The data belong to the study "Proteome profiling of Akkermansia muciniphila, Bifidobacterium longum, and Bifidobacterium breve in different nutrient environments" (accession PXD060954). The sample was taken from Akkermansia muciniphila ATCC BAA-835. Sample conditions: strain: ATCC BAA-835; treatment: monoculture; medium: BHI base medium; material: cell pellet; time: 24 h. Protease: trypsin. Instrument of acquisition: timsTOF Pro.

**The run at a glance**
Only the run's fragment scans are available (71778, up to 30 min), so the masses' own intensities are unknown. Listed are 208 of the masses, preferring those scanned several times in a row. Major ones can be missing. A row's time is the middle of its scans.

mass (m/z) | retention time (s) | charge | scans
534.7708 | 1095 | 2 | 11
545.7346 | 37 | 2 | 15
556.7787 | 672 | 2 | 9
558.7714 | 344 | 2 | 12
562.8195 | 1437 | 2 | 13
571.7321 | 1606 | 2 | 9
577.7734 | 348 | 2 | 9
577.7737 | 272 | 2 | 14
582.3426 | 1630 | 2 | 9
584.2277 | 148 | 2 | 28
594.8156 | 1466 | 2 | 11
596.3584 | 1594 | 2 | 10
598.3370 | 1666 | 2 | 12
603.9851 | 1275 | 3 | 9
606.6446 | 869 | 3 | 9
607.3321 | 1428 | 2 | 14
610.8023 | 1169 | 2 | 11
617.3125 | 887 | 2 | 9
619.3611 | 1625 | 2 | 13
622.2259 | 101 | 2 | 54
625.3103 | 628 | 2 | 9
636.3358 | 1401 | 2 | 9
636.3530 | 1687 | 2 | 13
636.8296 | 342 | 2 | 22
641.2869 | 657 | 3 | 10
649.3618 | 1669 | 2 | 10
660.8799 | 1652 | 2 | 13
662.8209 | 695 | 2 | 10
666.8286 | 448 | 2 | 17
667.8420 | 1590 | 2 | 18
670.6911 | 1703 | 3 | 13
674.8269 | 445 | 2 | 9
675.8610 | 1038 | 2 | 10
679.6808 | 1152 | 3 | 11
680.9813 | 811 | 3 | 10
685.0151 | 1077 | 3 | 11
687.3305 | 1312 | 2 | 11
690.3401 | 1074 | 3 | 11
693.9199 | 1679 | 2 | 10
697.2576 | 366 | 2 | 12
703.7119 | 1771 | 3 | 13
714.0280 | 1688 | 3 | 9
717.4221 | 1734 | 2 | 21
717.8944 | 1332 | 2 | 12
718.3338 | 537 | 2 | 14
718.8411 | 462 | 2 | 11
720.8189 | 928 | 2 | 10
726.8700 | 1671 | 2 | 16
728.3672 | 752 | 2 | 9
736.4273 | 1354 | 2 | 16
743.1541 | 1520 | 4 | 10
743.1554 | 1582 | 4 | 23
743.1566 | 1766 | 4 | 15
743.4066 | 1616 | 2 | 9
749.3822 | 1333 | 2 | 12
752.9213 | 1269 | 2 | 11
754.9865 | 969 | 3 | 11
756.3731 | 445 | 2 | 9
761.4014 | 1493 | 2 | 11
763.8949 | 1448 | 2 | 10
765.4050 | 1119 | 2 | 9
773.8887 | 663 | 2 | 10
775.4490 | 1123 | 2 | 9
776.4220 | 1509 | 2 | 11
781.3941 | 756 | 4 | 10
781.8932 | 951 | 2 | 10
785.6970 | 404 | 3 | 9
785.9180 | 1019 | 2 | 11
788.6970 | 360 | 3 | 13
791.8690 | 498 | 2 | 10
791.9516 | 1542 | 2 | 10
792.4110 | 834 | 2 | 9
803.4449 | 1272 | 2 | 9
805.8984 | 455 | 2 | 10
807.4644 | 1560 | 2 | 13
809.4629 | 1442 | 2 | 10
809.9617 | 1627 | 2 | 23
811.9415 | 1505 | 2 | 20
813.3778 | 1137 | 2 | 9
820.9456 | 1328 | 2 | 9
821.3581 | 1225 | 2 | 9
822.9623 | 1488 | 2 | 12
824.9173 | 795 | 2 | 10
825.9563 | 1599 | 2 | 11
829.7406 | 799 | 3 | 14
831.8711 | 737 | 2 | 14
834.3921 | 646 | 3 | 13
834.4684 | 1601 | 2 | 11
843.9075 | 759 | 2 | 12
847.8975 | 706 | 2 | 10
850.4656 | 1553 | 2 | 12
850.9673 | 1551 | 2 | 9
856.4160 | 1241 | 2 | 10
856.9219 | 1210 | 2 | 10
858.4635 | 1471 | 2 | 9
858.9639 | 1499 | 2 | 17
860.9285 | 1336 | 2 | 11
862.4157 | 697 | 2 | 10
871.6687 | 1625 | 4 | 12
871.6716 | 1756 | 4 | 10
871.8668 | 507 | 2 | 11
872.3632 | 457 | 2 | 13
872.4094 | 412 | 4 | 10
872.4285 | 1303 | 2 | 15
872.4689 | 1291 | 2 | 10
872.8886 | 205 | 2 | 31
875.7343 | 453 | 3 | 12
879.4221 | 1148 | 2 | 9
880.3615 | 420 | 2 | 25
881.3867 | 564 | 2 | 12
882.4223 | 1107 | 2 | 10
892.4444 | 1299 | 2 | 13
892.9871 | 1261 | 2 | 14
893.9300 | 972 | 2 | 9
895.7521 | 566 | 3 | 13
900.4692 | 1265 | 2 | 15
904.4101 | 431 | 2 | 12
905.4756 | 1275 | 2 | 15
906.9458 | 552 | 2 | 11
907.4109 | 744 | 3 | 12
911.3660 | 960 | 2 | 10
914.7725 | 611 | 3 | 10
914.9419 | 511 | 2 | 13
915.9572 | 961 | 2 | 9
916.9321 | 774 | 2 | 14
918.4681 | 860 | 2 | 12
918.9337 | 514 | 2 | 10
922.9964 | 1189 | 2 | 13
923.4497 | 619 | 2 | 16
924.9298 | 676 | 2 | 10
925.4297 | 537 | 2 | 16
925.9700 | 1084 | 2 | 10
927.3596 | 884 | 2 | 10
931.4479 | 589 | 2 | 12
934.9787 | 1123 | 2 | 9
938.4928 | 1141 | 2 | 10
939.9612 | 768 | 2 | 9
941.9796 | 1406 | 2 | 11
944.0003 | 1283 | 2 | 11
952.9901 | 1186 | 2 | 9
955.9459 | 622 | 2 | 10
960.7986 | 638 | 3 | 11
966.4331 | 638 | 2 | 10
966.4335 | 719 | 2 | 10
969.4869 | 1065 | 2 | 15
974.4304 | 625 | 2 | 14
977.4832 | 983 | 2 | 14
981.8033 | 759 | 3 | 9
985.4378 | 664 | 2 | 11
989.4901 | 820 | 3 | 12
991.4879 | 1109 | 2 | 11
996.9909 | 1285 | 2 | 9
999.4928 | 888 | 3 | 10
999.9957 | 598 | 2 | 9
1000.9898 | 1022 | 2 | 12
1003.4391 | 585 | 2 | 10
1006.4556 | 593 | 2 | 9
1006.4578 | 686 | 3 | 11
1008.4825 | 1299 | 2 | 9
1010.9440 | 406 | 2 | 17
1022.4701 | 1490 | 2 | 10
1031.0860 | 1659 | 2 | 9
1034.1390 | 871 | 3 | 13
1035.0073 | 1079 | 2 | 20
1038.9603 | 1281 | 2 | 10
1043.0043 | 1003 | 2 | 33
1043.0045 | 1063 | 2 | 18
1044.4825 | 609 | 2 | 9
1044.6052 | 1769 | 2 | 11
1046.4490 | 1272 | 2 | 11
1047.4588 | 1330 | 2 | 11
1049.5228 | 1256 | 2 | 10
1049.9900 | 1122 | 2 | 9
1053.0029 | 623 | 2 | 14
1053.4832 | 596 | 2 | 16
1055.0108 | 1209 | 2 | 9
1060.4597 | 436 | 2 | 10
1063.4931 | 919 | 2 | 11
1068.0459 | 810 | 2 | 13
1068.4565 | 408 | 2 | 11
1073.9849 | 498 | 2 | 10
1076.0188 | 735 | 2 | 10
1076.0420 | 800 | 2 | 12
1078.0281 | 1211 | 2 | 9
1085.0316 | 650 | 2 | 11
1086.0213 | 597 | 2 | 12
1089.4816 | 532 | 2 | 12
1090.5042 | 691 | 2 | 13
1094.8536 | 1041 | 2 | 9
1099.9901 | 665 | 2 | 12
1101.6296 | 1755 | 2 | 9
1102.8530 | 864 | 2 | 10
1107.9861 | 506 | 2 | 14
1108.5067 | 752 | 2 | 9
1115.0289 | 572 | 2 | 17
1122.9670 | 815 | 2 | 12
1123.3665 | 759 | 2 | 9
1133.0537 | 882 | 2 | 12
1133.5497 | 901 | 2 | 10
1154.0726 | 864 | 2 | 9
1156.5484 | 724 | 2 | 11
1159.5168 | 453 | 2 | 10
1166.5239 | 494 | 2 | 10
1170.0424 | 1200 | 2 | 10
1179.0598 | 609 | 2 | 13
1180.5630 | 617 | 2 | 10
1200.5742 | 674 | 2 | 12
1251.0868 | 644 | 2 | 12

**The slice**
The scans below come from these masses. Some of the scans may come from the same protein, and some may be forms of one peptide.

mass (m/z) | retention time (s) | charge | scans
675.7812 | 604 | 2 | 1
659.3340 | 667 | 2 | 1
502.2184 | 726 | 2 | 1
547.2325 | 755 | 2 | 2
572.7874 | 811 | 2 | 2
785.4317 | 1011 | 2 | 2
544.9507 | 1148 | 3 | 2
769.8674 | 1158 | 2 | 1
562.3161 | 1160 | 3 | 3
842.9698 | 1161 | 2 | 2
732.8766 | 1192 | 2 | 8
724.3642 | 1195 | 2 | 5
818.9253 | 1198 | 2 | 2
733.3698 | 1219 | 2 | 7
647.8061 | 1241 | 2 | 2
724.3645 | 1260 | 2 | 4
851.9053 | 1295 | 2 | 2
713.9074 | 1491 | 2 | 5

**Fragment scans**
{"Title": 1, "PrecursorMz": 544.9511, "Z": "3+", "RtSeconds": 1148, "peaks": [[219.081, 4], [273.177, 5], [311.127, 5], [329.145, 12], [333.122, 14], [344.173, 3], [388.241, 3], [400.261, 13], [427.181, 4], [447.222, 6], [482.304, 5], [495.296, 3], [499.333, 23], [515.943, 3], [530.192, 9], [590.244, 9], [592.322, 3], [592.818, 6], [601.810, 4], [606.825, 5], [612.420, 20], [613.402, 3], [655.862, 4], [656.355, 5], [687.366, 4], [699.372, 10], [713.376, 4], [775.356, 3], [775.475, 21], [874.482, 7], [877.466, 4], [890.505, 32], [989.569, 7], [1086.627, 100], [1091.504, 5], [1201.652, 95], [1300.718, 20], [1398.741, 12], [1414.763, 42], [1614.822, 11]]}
Annotation:
400.261 y3
499.333 y4
612.420 y5
775.475 y6
388.241 y6²⁺
890.505 y7
989.569 y8
495.296 y8²⁺
1086.627 y9
1201.652 y10
1300.718 y11
1414.763 y12
219.081 b2
333.122 b3
482.304 y4-NH3
592.322 y10-H2O²⁺
592.818 y10-NH3²⁺
699.372 y12-NH3²⁺
530.192 b5-NH3
329.145 int(NVD)
427.181 int(DPVD)
687.366 int(PVDYLV)
Best hit: SMNVDPVDYLVKPR (99%)

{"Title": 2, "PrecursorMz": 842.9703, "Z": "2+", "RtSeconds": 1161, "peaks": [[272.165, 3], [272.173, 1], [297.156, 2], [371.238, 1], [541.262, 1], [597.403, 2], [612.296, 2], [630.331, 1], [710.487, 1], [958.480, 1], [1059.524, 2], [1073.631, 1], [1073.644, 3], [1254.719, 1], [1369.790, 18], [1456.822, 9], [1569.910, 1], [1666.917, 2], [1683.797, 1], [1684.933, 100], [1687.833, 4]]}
Annotation:
272.173 y2
371.238 y3
597.403 y5
710.487 y6
1073.644 y9
1369.790 y12
1456.822 y13
1569.910 y14
541.262 b5
612.296 b6
1254.719 y11-H2O
1684.933 p
297.156 int(PQA)
Best hit: DISPQAPEHLLLVPR (99%)

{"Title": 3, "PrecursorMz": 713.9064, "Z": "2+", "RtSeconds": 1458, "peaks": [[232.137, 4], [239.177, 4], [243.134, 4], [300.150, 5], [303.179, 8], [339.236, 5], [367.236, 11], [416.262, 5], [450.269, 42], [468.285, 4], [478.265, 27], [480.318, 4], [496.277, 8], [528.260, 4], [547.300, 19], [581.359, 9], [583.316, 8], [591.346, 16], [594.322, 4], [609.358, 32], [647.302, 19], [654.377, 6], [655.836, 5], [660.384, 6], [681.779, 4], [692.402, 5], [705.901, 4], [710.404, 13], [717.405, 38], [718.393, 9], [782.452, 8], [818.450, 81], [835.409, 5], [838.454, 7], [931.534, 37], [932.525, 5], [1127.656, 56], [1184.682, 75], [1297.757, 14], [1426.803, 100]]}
Annotation:
232.137 y2
303.179 y3
416.262 y4
547.300 y5
660.384 y6
717.405 y7
818.450 y8
931.534 y9
1127.656 y11
1184.682 y12
1297.757 y13
243.134 b2
300.150 b3
496.277 b5
609.358 b6
710.404 b7
478.265 b5-H2O
591.346 b6-H2O
692.402 b7-H2O
581.359 a6
1426.803 p
Best hit: ELGPVITGLMLAGR (99%)

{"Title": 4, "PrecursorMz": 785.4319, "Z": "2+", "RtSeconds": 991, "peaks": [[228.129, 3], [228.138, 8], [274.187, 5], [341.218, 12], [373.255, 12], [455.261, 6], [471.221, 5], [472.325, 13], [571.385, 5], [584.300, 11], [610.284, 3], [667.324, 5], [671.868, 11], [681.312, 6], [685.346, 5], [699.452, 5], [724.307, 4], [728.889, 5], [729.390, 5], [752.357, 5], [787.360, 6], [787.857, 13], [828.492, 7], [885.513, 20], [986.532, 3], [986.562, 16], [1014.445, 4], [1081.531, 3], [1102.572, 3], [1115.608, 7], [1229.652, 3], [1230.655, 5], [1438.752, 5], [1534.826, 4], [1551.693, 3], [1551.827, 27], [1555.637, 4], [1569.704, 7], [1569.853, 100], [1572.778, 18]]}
Annotation:
274.187 y2
373.255 y3
472.325 y4
571.385 y5
699.452 y6
828.492 y7
885.513 y8
986.562 y9
1115.608 y10
1229.652 y11
671.868 y12²⁺
728.889 y13²⁺
228.138 b2
341.218 b3
455.261 b4
584.300 b5
685.346 b6
1438.752 y13-H2O
1569.853 p
471.221 int(NLNE)
729.390 y13²⁺ iso1
1230.655 y11 iso1
Best hit: INLNETGEQVVVVR (99%)

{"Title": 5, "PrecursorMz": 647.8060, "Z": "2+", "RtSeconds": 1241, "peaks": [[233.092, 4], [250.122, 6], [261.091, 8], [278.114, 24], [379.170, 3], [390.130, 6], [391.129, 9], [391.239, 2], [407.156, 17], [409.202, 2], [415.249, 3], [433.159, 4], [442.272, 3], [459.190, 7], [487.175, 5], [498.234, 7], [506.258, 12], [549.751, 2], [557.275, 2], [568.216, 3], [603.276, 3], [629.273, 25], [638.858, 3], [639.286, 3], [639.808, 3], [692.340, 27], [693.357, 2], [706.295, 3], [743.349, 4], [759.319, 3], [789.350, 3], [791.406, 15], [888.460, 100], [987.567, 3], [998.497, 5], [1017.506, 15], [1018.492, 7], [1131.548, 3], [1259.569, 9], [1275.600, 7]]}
Annotation:
391.239 y3
506.258 y4
692.340 y5
791.406 y6
888.460 y7
1017.506 y8
1131.548 y9
278.114 b2
407.156 b3
603.276 b5
789.350 b6
557.275 y9-H2O²⁺
261.091 b2-NH3
390.130 b3-NH3
487.175 b4-NH3
250.122 a2
639.286 p-NH3²⁺
498.234 int(PVWD)
629.273 int(PVWDM)
Best hit: YNEPVWDMIK (99%)

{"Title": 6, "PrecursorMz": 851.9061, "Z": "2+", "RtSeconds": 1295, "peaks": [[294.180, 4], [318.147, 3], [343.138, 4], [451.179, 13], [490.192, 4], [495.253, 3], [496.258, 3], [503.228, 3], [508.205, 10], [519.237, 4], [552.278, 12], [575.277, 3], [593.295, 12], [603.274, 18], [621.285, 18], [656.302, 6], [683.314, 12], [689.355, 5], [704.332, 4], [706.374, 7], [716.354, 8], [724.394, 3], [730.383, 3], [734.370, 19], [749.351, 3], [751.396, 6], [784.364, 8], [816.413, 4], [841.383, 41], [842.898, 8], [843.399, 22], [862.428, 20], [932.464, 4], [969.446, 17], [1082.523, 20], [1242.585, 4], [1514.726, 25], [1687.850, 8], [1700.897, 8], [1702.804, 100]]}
Annotation:
294.180 y2
495.253 y4
552.278 y5
683.314 y6
784.364 y7
841.383 y8
969.446 y9
1082.523 y10
1514.726 y14
451.179 b4
508.205 b5
621.285 b6
734.370 b7
862.428 b8
749.351 y14-NH3²⁺
318.147 b3-H2O
490.192 b5-H2O
603.274 b6-H2O
716.354 b7-H2O
706.374 a7
842.898 p-H2O²⁺
843.399 p-NH3²⁺
1702.804 p
Best hit: TSFDGLLQGTMGNSFK (99%)

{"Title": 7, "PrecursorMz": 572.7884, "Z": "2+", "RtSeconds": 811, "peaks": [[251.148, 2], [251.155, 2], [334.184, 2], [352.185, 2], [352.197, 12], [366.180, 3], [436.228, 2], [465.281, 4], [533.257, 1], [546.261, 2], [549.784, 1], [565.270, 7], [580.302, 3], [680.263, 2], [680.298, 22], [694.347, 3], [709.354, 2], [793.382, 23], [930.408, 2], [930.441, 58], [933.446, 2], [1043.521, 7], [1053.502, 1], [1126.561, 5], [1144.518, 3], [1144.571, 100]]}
Annotation:
436.228 y4
565.270 y5
680.298 y6
793.382 y7
930.441 y8
1043.521 y9
352.197 b3
465.281 b4
580.302 b5
709.354 b6
334.184 b3-H2O
1144.571 p
251.148 int(LH)
Best hit: TLHLDEGGFR (99%)

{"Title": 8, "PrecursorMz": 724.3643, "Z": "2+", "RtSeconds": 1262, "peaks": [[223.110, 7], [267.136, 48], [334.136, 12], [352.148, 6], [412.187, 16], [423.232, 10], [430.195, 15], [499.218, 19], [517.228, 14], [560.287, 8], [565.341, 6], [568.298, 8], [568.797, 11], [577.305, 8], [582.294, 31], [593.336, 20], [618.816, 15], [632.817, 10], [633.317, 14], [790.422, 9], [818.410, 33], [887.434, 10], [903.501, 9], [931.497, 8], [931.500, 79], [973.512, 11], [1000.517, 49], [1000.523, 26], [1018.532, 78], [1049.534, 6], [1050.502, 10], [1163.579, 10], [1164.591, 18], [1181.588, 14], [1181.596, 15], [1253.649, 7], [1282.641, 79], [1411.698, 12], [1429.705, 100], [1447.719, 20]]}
Annotation:
267.136 y2
430.195 y3
517.228 y4
423.232 b4
593.336 b6
818.410 b9
931.500 b10
1018.532 b11
1181.596 b12
1282.641 b13
412.187 y3-H2O
499.218 y4-H2O
1000.523 b11-H2O
1163.579 b12-H2O
582.294 b12-H2O²⁺
632.817 b13-H2O²⁺
633.317 b13-NH3²⁺
565.341 a6
790.422 a9
903.501 a10
1447.719 p
352.148 int(SYT)
Best hit: LTAHGIN[Ammonia-loss]GALSYTF (70%)

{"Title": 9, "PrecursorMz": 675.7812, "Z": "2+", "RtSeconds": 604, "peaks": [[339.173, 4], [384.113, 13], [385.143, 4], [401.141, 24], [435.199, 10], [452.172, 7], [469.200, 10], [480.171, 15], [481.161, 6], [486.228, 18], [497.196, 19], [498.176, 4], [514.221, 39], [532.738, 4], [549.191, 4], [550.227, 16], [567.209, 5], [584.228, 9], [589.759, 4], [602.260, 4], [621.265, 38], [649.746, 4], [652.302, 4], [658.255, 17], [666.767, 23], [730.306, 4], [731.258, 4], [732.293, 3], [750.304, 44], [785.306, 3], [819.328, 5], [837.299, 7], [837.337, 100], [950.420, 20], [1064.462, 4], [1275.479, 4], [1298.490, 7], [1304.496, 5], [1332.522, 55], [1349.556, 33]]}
Annotation:
435.199 y3
550.227 y4
621.265 y5
750.304 y6
837.337 y7
950.420 y8
1064.462 y9
532.738 y9²⁺
589.759 y10²⁺
401.141 b4
514.221 b5
730.306 b7
732.293 y6-H2O
819.328 y7-H2O
384.113 b4-NH3
497.196 b5-NH3
584.228 b6-NH3
486.228 a5
666.767 p-H2O²⁺
Best hit: GDNNLSEADMER (99%)

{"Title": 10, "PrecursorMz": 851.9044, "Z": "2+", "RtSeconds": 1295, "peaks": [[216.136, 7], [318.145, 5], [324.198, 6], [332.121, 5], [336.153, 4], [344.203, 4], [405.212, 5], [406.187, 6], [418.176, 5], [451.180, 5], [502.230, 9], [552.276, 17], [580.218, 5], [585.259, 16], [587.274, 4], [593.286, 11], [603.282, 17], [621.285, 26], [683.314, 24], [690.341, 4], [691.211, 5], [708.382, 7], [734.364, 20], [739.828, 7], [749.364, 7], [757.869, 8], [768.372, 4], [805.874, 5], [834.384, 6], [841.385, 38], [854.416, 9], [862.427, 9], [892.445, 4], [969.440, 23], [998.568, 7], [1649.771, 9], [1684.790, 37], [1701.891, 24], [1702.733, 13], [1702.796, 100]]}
Same precursor as scan 6 and at about the same time. The peaks in common include scan 6's b4, b6, b7, b8, y5, y6, y8 and y9.
Annotation:
552.276 y5
683.314 y6
841.385 y8
969.440 y9
757.869 y14²⁺
336.153 b3
451.180 b4
621.285 b6
734.364 b7
862.427 b8
318.145 b3-H2O
593.286 a6
1702.796 p
418.176 int(QGTM)
Best hit: TSFDGLLQGTMGNSFK (99%)

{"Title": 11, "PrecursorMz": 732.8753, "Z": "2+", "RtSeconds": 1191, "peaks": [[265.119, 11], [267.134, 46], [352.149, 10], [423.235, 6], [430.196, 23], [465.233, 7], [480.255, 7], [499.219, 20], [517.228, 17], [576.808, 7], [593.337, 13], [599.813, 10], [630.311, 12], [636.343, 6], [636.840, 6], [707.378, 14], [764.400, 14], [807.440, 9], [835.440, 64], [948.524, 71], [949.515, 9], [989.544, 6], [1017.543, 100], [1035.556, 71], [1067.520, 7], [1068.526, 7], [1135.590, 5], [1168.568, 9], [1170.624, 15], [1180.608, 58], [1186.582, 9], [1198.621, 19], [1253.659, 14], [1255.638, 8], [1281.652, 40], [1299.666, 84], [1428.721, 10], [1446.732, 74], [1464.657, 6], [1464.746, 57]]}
Annotation:
267.134 y2
430.196 y3
517.228 y4
630.311 y5
423.235 b4
480.255 b5
593.337 b6
707.378 b7
764.400 b8
835.440 b9
948.524 b10
1035.556 b11
1198.621 b12
599.813 b12²⁺
1299.666 b13
499.219 y4-H2O
1017.543 b11-H2O
1180.608 b12-H2O
1281.652 b13-H2O
807.440 a9
1170.624 a12
1464.746 p
265.119 int(YT)
352.149 int(SYT)
465.233 int(LSYT)
Best hit: LTAHGINGALSYTF (99%)

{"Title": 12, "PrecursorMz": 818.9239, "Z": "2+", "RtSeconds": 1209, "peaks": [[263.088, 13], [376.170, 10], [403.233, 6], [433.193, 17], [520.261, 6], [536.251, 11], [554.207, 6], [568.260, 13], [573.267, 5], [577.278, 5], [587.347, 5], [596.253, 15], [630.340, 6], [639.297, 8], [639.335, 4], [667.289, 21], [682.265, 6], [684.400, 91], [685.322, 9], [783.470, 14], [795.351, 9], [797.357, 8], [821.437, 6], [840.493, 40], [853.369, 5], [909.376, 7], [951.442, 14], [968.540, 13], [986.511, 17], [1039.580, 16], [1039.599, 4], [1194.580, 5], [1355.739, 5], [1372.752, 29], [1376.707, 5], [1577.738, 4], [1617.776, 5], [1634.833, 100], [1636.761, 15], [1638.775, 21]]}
Annotation: no ion series assigned
Best hit: unidentified
A peptide near this m/z would explain some peaks: MMIGYAQGVPAIVER, charge 2, m/z 817.92; its peaks: b2 263.088, b3 376.170, y3 403.233, b4 433.193, y5 587.347, y6 684.400, y7 783.470, b7 795.351, y8 840.493, b9 951.442, y13 1372.752

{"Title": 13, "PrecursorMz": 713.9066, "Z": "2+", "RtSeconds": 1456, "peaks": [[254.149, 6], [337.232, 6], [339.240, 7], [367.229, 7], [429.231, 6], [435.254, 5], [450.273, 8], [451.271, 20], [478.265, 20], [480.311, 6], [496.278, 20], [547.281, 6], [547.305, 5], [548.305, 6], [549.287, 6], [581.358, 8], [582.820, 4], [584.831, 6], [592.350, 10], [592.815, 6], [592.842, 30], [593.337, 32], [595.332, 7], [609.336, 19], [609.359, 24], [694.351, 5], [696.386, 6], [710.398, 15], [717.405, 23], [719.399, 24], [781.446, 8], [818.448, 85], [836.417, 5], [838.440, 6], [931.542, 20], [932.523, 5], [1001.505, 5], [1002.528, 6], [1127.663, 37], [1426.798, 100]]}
The same precursor as scan 3 and at about the same time. Recurring here: scan 3's b5, b6, b7, y5, y7, y8, y9 and y11.
Annotation:
547.305 y5
717.405 y7
818.448 y8
931.542 y9
1127.663 y11
592.842 y12²⁺
496.278 b5
609.359 b6
710.398 b7
478.265 b5-H2O
1426.798 p
254.149 int(GPV)
Best hit: ELGPVITGLMLAGR (90%)

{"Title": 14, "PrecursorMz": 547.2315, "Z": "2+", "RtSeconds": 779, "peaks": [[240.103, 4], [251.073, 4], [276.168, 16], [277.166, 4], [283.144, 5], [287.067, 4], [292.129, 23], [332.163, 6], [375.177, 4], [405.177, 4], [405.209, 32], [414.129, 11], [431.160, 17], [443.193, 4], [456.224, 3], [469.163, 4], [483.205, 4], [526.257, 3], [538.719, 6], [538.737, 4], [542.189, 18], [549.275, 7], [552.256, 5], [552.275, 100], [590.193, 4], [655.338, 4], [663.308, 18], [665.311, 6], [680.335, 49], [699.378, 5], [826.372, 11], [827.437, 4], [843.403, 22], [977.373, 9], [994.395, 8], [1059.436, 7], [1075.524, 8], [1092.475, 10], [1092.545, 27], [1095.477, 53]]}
Annotation:
276.168 y2
405.209 y3
552.275 y4
680.335 y5
843.403 y6
994.395 y7
251.073 b2
414.129 b3
542.189 b4
663.308 y5-NH3
332.163 y5-NH3²⁺
826.372 y6-NH3
977.373 y7-NH3
538.719 p-NH3²⁺
292.129 int(YQ)
405.177 int(QFE)
590.193 int(C[Trioxidation]YQF)
Best hit: VC[Trioxidation]YQFETR (90%)

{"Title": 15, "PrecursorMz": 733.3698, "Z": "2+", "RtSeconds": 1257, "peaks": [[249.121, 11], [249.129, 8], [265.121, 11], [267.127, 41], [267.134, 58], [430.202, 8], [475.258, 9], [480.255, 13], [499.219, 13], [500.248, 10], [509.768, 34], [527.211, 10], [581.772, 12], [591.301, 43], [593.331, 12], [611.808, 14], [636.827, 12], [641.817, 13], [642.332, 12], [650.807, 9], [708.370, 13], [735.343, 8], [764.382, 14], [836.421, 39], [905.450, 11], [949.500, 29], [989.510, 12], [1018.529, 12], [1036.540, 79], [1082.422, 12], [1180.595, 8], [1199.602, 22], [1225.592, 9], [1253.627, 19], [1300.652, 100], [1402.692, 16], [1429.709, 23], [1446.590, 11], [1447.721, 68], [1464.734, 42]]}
Compared with scan 11, the neutral mass is about 0.99 Da heavier. The peaks in common include scan 11's b5, b6, y2 and y3. Moved by the same mass: scan 11's b7 to 708.370, b9 to 836.421, b10 to 949.500, b11 to 1036.540, b12 to 1199.602.
Annotation:
267.134 y2
430.202 y3
480.255 b5
593.331 b6
708.370 b7
836.421 b9
949.500 b10
475.258 b10²⁺
1036.540 b11
1199.602 b12
1300.652 b13
249.121 y2-H2O
499.219 y4-H2O
581.772 y11-H2O²⁺
1018.529 b11-H2O
509.768 b11-H2O²⁺
591.301 b12-H2O²⁺
641.817 b13-H2O²⁺
Best hit: LTAHGIN[Deamidated]GALSYTF (98%)

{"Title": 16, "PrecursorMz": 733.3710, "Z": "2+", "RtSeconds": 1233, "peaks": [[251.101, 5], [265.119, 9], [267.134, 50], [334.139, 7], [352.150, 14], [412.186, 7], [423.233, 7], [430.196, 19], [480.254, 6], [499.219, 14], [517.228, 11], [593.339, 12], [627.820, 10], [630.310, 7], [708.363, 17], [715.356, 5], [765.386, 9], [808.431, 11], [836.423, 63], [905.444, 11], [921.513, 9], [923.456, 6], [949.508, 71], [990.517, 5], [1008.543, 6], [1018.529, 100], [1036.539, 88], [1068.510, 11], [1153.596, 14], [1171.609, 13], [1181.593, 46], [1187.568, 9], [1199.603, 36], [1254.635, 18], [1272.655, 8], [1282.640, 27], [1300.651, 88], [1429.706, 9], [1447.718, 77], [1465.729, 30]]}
Same precursor as scan 15 and at about the same time. The peaks in common include that scan's b7, b9, b10, b11, b12, b13, y2 and y3.
Annotation:
267.134 y2
430.196 y3
517.228 y4
630.310 y5
423.233 b4
480.254 b5
593.339 b6
708.363 b7
765.386 b8
836.423 b9
949.508 b10
1036.539 b11
1199.603 b12
1300.651 b13
412.186 y3-H2O
499.219 y4-H2O
1018.529 b11-H2O
1181.593 b12-H2O
1282.640 b13-H2O
808.431 a9
921.513 a10
1008.543 a11
1171.609 a12
1272.655 a13
1465.729 p
251.101 int(SY)
265.119 int(YT)
334.139 int(SYT-H2O)
352.150 int(SYT)
Best hit: LTAHGIN[Deamidated]GALSYTF (99%)

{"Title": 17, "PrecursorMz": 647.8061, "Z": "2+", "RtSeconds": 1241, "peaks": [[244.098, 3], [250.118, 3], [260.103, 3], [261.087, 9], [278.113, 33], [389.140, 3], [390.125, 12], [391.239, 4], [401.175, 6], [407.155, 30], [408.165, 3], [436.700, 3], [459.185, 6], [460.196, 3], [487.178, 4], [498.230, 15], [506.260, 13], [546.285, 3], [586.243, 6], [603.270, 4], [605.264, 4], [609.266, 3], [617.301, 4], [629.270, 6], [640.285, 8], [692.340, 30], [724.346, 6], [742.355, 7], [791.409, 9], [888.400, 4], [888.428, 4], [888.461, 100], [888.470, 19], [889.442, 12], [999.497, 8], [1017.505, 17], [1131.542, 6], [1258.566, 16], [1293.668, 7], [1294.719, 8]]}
The same precursor as scan 5 and at about the same time. The peaks in common include scan 5's b5, y3, y4, y5, y6, y7, y8 and y9.
Annotation:
391.239 y3
506.260 y4
692.340 y5
791.409 y6
888.461 y7
1017.505 y8
1131.542 y9
278.113 b2
407.155 b3
603.270 b5
999.497 y8-H2O
260.103 b2-H2O
261.087 b2-NH3
389.140 b3-H2O
390.125 b3-NH3
487.178 b4-NH3
586.243 b5-NH3
250.118 a2
498.230 int(PVWD)
629.270 int(PVWDM)
742.355 int(PVWDMI)
Best hit: YNEPVWDMIK (99%)

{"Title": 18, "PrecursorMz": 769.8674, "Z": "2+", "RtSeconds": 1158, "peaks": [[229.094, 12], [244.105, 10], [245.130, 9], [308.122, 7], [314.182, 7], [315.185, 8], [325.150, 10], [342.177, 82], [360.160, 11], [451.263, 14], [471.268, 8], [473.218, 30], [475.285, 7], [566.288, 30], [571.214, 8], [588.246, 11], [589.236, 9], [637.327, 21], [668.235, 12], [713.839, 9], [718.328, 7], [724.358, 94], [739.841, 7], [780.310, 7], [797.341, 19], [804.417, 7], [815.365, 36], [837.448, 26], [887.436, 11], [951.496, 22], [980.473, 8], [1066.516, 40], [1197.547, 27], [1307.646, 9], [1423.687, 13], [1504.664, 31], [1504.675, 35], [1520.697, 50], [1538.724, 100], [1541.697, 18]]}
Annotation:
451.263 y3
566.288 y4
637.327 y5
724.358 y6
837.448 y7
951.496 y8
1066.516 y9
1197.547 y10
229.094 b2
342.177 b3
473.218 b4
588.246 b5
815.365 b7
325.150 b3-NH3
571.214 b5-NH3
314.182 a3
1538.724 p
245.130 int(LM)
360.160 int(LMD)
Best hit: NNLMDNLSADYIR (99%)

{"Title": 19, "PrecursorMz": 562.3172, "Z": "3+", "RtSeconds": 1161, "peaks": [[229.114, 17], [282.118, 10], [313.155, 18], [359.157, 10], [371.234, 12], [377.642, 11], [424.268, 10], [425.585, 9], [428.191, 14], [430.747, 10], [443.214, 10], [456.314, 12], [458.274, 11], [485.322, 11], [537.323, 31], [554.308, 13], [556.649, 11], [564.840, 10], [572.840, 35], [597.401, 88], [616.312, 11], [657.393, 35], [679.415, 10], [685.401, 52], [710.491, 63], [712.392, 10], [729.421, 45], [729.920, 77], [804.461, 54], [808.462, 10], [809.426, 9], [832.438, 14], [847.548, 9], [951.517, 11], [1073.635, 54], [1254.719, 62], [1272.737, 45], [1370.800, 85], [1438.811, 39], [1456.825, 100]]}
Same neutral mass as scan 2, in a different charge state and at about the same time. Shared peaks include that scan's y3, y5, y6, y9 and y13.
Annotation:
371.234 y3
597.401 y5
710.491 y6
847.548 y7
424.268 y7²⁺
1073.635 y9
537.323 y9²⁺
572.840 y10²⁺
1272.737 y11
685.401 y12²⁺
1456.825 y13
229.114 b2
1254.719 y11-H2O
1438.811 y13-H2O
556.649 p-NH3³⁺
Best hit: DISPQAPEHLLLVPR (99%)
Likely interfering peptide: NGFFSNPVLK, charge 2, m/z 561.80; its peaks: y4 456.314, y6 657.393, y7 804.461, y8 951.517

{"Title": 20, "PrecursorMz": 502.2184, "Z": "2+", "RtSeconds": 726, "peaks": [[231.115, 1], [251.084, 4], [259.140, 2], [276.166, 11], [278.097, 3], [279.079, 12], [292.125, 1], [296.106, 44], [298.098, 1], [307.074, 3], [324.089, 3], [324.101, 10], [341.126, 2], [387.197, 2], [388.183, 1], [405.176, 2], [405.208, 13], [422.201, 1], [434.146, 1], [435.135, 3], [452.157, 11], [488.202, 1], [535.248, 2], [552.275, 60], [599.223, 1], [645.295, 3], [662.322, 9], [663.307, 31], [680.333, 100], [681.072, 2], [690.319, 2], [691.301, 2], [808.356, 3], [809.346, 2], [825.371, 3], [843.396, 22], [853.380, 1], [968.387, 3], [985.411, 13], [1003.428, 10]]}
Against scan 14, this peptide measures about 90.03 Da lighter. Recurring here: scan 14's y2, y3, y4, y5 and y6. Moved by the same mass: that scan's b3 to 324.101 (b2 here), b4 to 452.157 (b3 here).
Annotation:
276.166 y2
405.208 y3
552.275 y4
680.333 y5
843.396 y6
422.201 y6²⁺
324.101 b2
452.157 b3
599.223 b4
259.140 y2-NH3
387.197 y3-H2O
388.183 y3-NH3
535.248 y4-NH3
662.322 y5-H2O
663.307 y5-NH3
434.146 b3-H2O
435.135 b3-NH3
296.106 a2
1003.428 p
292.125 int(YQ)
405.176 int(QFE)
Best hit: C[Carbamidomethyl]YQFETR (99%)

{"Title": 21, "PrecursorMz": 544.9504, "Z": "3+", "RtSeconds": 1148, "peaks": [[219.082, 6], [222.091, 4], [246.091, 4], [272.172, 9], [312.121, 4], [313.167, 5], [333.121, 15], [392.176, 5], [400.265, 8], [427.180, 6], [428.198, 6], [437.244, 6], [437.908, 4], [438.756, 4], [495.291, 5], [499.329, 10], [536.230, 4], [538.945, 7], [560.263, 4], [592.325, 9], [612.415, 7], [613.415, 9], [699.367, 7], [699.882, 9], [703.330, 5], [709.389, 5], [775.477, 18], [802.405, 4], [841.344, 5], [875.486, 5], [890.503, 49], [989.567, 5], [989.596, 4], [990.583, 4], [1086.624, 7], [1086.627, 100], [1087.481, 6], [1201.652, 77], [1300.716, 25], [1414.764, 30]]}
The same precursor as scan 1 and at about the same time. Shared peaks include scan 1's y6, y7, y8, y8²⁺, y9, y10, y11 and y12.
Annotation:
272.172 y2
400.265 y3
499.329 y4
612.415 y5
775.477 y6
890.503 y7
989.567 y8
495.291 y8²⁺
1086.627 y9
1201.652 y10
1300.716 y11
1414.764 y12
219.082 b2
333.121 b3
437.244 y7-NH3²⁺
592.325 y10-H2O²⁺
699.367 y12-NH3²⁺
841.344 b8-NH3
538.945 p-H2O³⁺
246.091 int(MN)
427.180 int(DPVD)
Best hit: SMNVDPVDYLVKPR (99%)

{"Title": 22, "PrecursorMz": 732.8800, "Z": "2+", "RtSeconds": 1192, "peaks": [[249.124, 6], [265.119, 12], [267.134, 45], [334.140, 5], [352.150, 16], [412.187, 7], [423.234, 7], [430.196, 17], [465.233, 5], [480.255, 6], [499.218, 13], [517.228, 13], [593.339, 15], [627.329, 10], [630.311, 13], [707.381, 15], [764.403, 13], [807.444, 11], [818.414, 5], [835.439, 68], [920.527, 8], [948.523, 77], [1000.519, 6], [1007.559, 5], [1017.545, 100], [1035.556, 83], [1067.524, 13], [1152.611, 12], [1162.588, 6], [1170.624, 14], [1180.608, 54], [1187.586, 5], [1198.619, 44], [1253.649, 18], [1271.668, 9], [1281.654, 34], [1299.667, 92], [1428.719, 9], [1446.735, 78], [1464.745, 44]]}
The same precursor as scan 11 and at about the same time. Recurring here: that scan's b10, b11, b12, b13, y2, y3, y4 and y5.
Annotation:
267.134 y2
430.196 y3
517.228 y4
630.311 y5
423.234 b4
480.255 b5
593.339 b6
707.381 b7
764.403 b8
835.439 b9
948.523 b10
1035.556 b11
1198.619 b12
1299.667 b13
249.124 y2-H2O
412.187 y3-H2O
499.218 y4-H2O
818.414 b9-NH3
1017.545 b11-H2O
1180.608 b12-H2O
1281.654 b13-H2O
807.444 a9
920.527 a10
1007.559 a11
1170.624 a12
1271.668 a13
1464.745 p
265.119 int(YT)
334.140 int(SYT-H2O)
352.150 int(SYT)
465.233 int(LSYT)
Best hit: LTAHGINGALSYTF (90%)

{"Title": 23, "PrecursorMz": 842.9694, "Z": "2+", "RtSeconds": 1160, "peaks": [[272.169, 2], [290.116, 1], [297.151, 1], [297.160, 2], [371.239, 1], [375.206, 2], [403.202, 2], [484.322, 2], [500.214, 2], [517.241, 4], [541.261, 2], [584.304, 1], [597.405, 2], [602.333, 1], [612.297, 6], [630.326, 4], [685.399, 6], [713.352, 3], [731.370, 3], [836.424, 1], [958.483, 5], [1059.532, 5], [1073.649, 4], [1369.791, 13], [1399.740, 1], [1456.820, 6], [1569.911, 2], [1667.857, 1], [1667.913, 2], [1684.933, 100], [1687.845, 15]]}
The same precursor as scan 2 and at about the same time. The peaks in common include scan 2's b6, y2, y3, y5, y9, y12, y13 and y14.
Annotation:
272.169 y2
371.239 y3
484.322 y4
597.405 y5
1073.649 y9
1369.791 y12
685.399 y12²⁺
1456.820 y13
1569.911 y14
541.261 b5
612.297 b6
584.304 a6
1684.933 p
Best hit: DISPQAPEHLLLVPR (99%)

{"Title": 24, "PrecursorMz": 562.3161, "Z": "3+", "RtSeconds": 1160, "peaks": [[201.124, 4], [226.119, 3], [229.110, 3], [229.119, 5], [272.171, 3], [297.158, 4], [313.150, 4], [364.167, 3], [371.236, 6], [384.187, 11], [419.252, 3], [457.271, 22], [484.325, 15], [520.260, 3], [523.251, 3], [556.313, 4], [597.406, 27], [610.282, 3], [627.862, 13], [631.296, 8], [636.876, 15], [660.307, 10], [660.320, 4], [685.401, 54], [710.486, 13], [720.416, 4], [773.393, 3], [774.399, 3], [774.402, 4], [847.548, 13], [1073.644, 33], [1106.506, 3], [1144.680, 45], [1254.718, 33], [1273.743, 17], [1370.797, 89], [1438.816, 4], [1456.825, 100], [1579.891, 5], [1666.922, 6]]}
Same neutral mass as scan 2, in a different charge state and at about the same time. Recurring here: that scan's y2, y3, y5, y6, y9 and y13.
Annotation:
272.171 y2
371.236 y3
484.325 y4
597.406 y5
710.486 y6
847.548 y7
1073.644 y9
1144.680 y10
636.876 y11²⁺
685.401 y12²⁺
457.271 y12³⁺
1456.825 y13
229.119 b2
1254.718 y11-H2O
627.862 y11-H2O²⁺
1438.816 y13-H2O
523.251 b5-H2O
201.124 a2
556.313 p-H2O³⁺
226.119 int(PQ)
313.150 int(SPQ)
384.187 int(SPQA)
660.307 int(PQAPEH)
Best hit: DISPQAPEHLLLVPR (99%)

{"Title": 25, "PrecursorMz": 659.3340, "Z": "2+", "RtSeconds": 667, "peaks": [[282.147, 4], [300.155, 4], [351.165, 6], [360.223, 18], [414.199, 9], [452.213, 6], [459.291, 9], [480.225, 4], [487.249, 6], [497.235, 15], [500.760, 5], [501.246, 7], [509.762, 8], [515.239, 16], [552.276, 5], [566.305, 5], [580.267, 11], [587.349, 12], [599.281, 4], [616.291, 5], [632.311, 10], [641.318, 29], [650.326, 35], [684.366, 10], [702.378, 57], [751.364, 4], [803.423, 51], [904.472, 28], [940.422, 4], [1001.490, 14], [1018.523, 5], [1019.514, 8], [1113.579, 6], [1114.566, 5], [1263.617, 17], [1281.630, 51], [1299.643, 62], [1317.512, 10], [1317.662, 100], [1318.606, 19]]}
Annotation:
360.223 y4
459.291 y5
587.349 y7
702.378 y8
803.423 y9
904.472 y10
1018.523 y11
509.762 y11²⁺
566.305 y12²⁺
300.155 b3
414.199 b4
515.239 b5
616.291 b6
1001.490 y11-NH3
500.760 y11-H2O²⁺
501.246 y11-NH3²⁺
1113.579 y12-H2O
1114.566 y12-NH3
282.147 b3-H2O
497.235 b5-H2O
940.422 b10-H2O
487.249 a5
650.326 p-H2O²⁺
1317.662 p
Best hit: EGLNTTN[Deamidated]GAVGVGK (99%)

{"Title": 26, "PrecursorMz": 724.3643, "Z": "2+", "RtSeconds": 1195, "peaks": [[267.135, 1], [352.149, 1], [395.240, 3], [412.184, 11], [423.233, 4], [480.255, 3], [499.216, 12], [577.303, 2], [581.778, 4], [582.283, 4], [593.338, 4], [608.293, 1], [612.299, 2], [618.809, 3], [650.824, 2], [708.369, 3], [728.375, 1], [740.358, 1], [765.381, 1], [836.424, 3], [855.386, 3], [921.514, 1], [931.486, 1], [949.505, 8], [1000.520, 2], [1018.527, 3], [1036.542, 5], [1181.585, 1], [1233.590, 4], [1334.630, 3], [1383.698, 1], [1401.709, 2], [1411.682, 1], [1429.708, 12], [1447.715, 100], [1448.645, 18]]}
Relative to scan 11, this peptide measures about 17.02 Da lighter. The peaks in common include scan 11's b4, b5, b6 and y2. Moved by the same mass: scan 11's b11 to 1018.527, b12 to 1181.585.
Annotation:
267.135 y2
855.386 y8
581.778 y11²⁺
1233.590 y12
1334.630 y13
423.233 b4
480.255 b5
593.338 b6
1018.527 b11
1181.585 b12
412.184 y3-H2O
499.216 y4-H2O
612.299 y5-H2O
740.358 y7-H2O
608.293 y12-H2O²⁺
1000.520 b11-H2O
395.240 a4
1447.715 p
352.149 int(SYT)
582.283 y11²⁺ iso1
Best hit: LTAHGIN[Ammonia-loss]GALSYTF (75%)

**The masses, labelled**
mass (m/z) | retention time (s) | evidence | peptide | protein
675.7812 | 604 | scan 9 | GDNNLSEADMER | Binding-protein-dependent transport systems inner membrane component (B2UN58)
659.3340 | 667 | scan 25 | EGLNTTN[Deamidated]GAVGVGK | ABC transporter permease (B2ULV9)
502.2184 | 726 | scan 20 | C[Carbamidomethyl]YQFETR | Outer membrane autotransporter barrel domain protein (B2UPY9)
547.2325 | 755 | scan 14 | VC[Trioxidation]YQFETR | Outer membrane autotransporter barrel domain protein (B2UPY9)
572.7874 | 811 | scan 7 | TLHLDEGGFR | Histidine triad (HIT) protein (B2UMG2)
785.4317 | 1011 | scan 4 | INLNETGEQVVVVR | Binding-protein-dependent transport systems inner membrane component (B2UN58)
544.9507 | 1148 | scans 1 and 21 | SMNVDPVDYLVKPR | ABC transporter permease (B2ULV9)
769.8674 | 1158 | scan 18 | NNLMDNLSADYIR | Binding-protein-dependent transport systems inner membrane component (B2UN58)
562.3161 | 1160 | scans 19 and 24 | DISPQAPEHLLLVPR | Histidine triad (HIT) protein (B2UMG2)
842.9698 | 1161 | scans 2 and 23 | DISPQAPEHLLLVPR | Histidine triad (HIT) protein (B2UMG2)
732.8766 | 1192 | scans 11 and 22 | LTAHGINGALSYTF | Outer membrane autotransporter barrel domain protein (B2UPY9)
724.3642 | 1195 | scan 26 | LTAHGIN[Ammonia-loss]GALSYTF (uncertain) | Outer membrane autotransporter barrel domain protein (B2UPY9), if the peptide is right
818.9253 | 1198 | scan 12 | unlabelled | -
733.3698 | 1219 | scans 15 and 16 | LTAHGIN[Deamidated]GALSYTF | Outer membrane autotransporter barrel domain protein (B2UPY9)
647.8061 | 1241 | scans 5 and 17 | YNEPVWDMIK | Binding-protein-dependent transport systems inner membrane component (B2UN58)
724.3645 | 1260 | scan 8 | LTAHGIN[Ammonia-loss]GALSYTF (uncertain) | Outer membrane autotransporter barrel domain protein (B2UPY9), if the peptide is right
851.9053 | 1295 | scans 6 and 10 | TSFDGLLQGTMGNSFK | Binding-protein-dependent transport systems inner membrane component (B2UN58)
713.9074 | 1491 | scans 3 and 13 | ELGPVITGLMLAGR | ABC transporter permease (B2ULV9)

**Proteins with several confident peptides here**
- Scans 1, 3, 13, 21 and 25: 3 peptides of ABC transporter permease (Amuc_0159, B2ULV9). These scans cover residues 98-111, 134-147 and 219-232 of its 266 residues.
- Scans 2, 7, 19, 23 and 24: 2 peptides of Histidine triad (HIT) protein (Amuc_0268, B2UMG2). These scans cover residues 30-44 and 74-83 of its 114 residues.
- Scans 4, 5, 6, 9, 10, 17 and 18: 5 peptides of Binding-protein-dependent transport systems inner membrane component (Amuc_1855, B2UN58). These scans cover residues 57-68, 126-139, 208-233 and 350-362 of its 462 residues.
- Scans 11, 14, 15, 16, 20 and 22: 3 peptides of Outer membrane autotransporter barrel domain protein (Amuc_0687, B2UPY9). These scans cover residues 1021-1028 and 1031-1044 of its 1044 residues. Scans 8 and 26 may belong here too.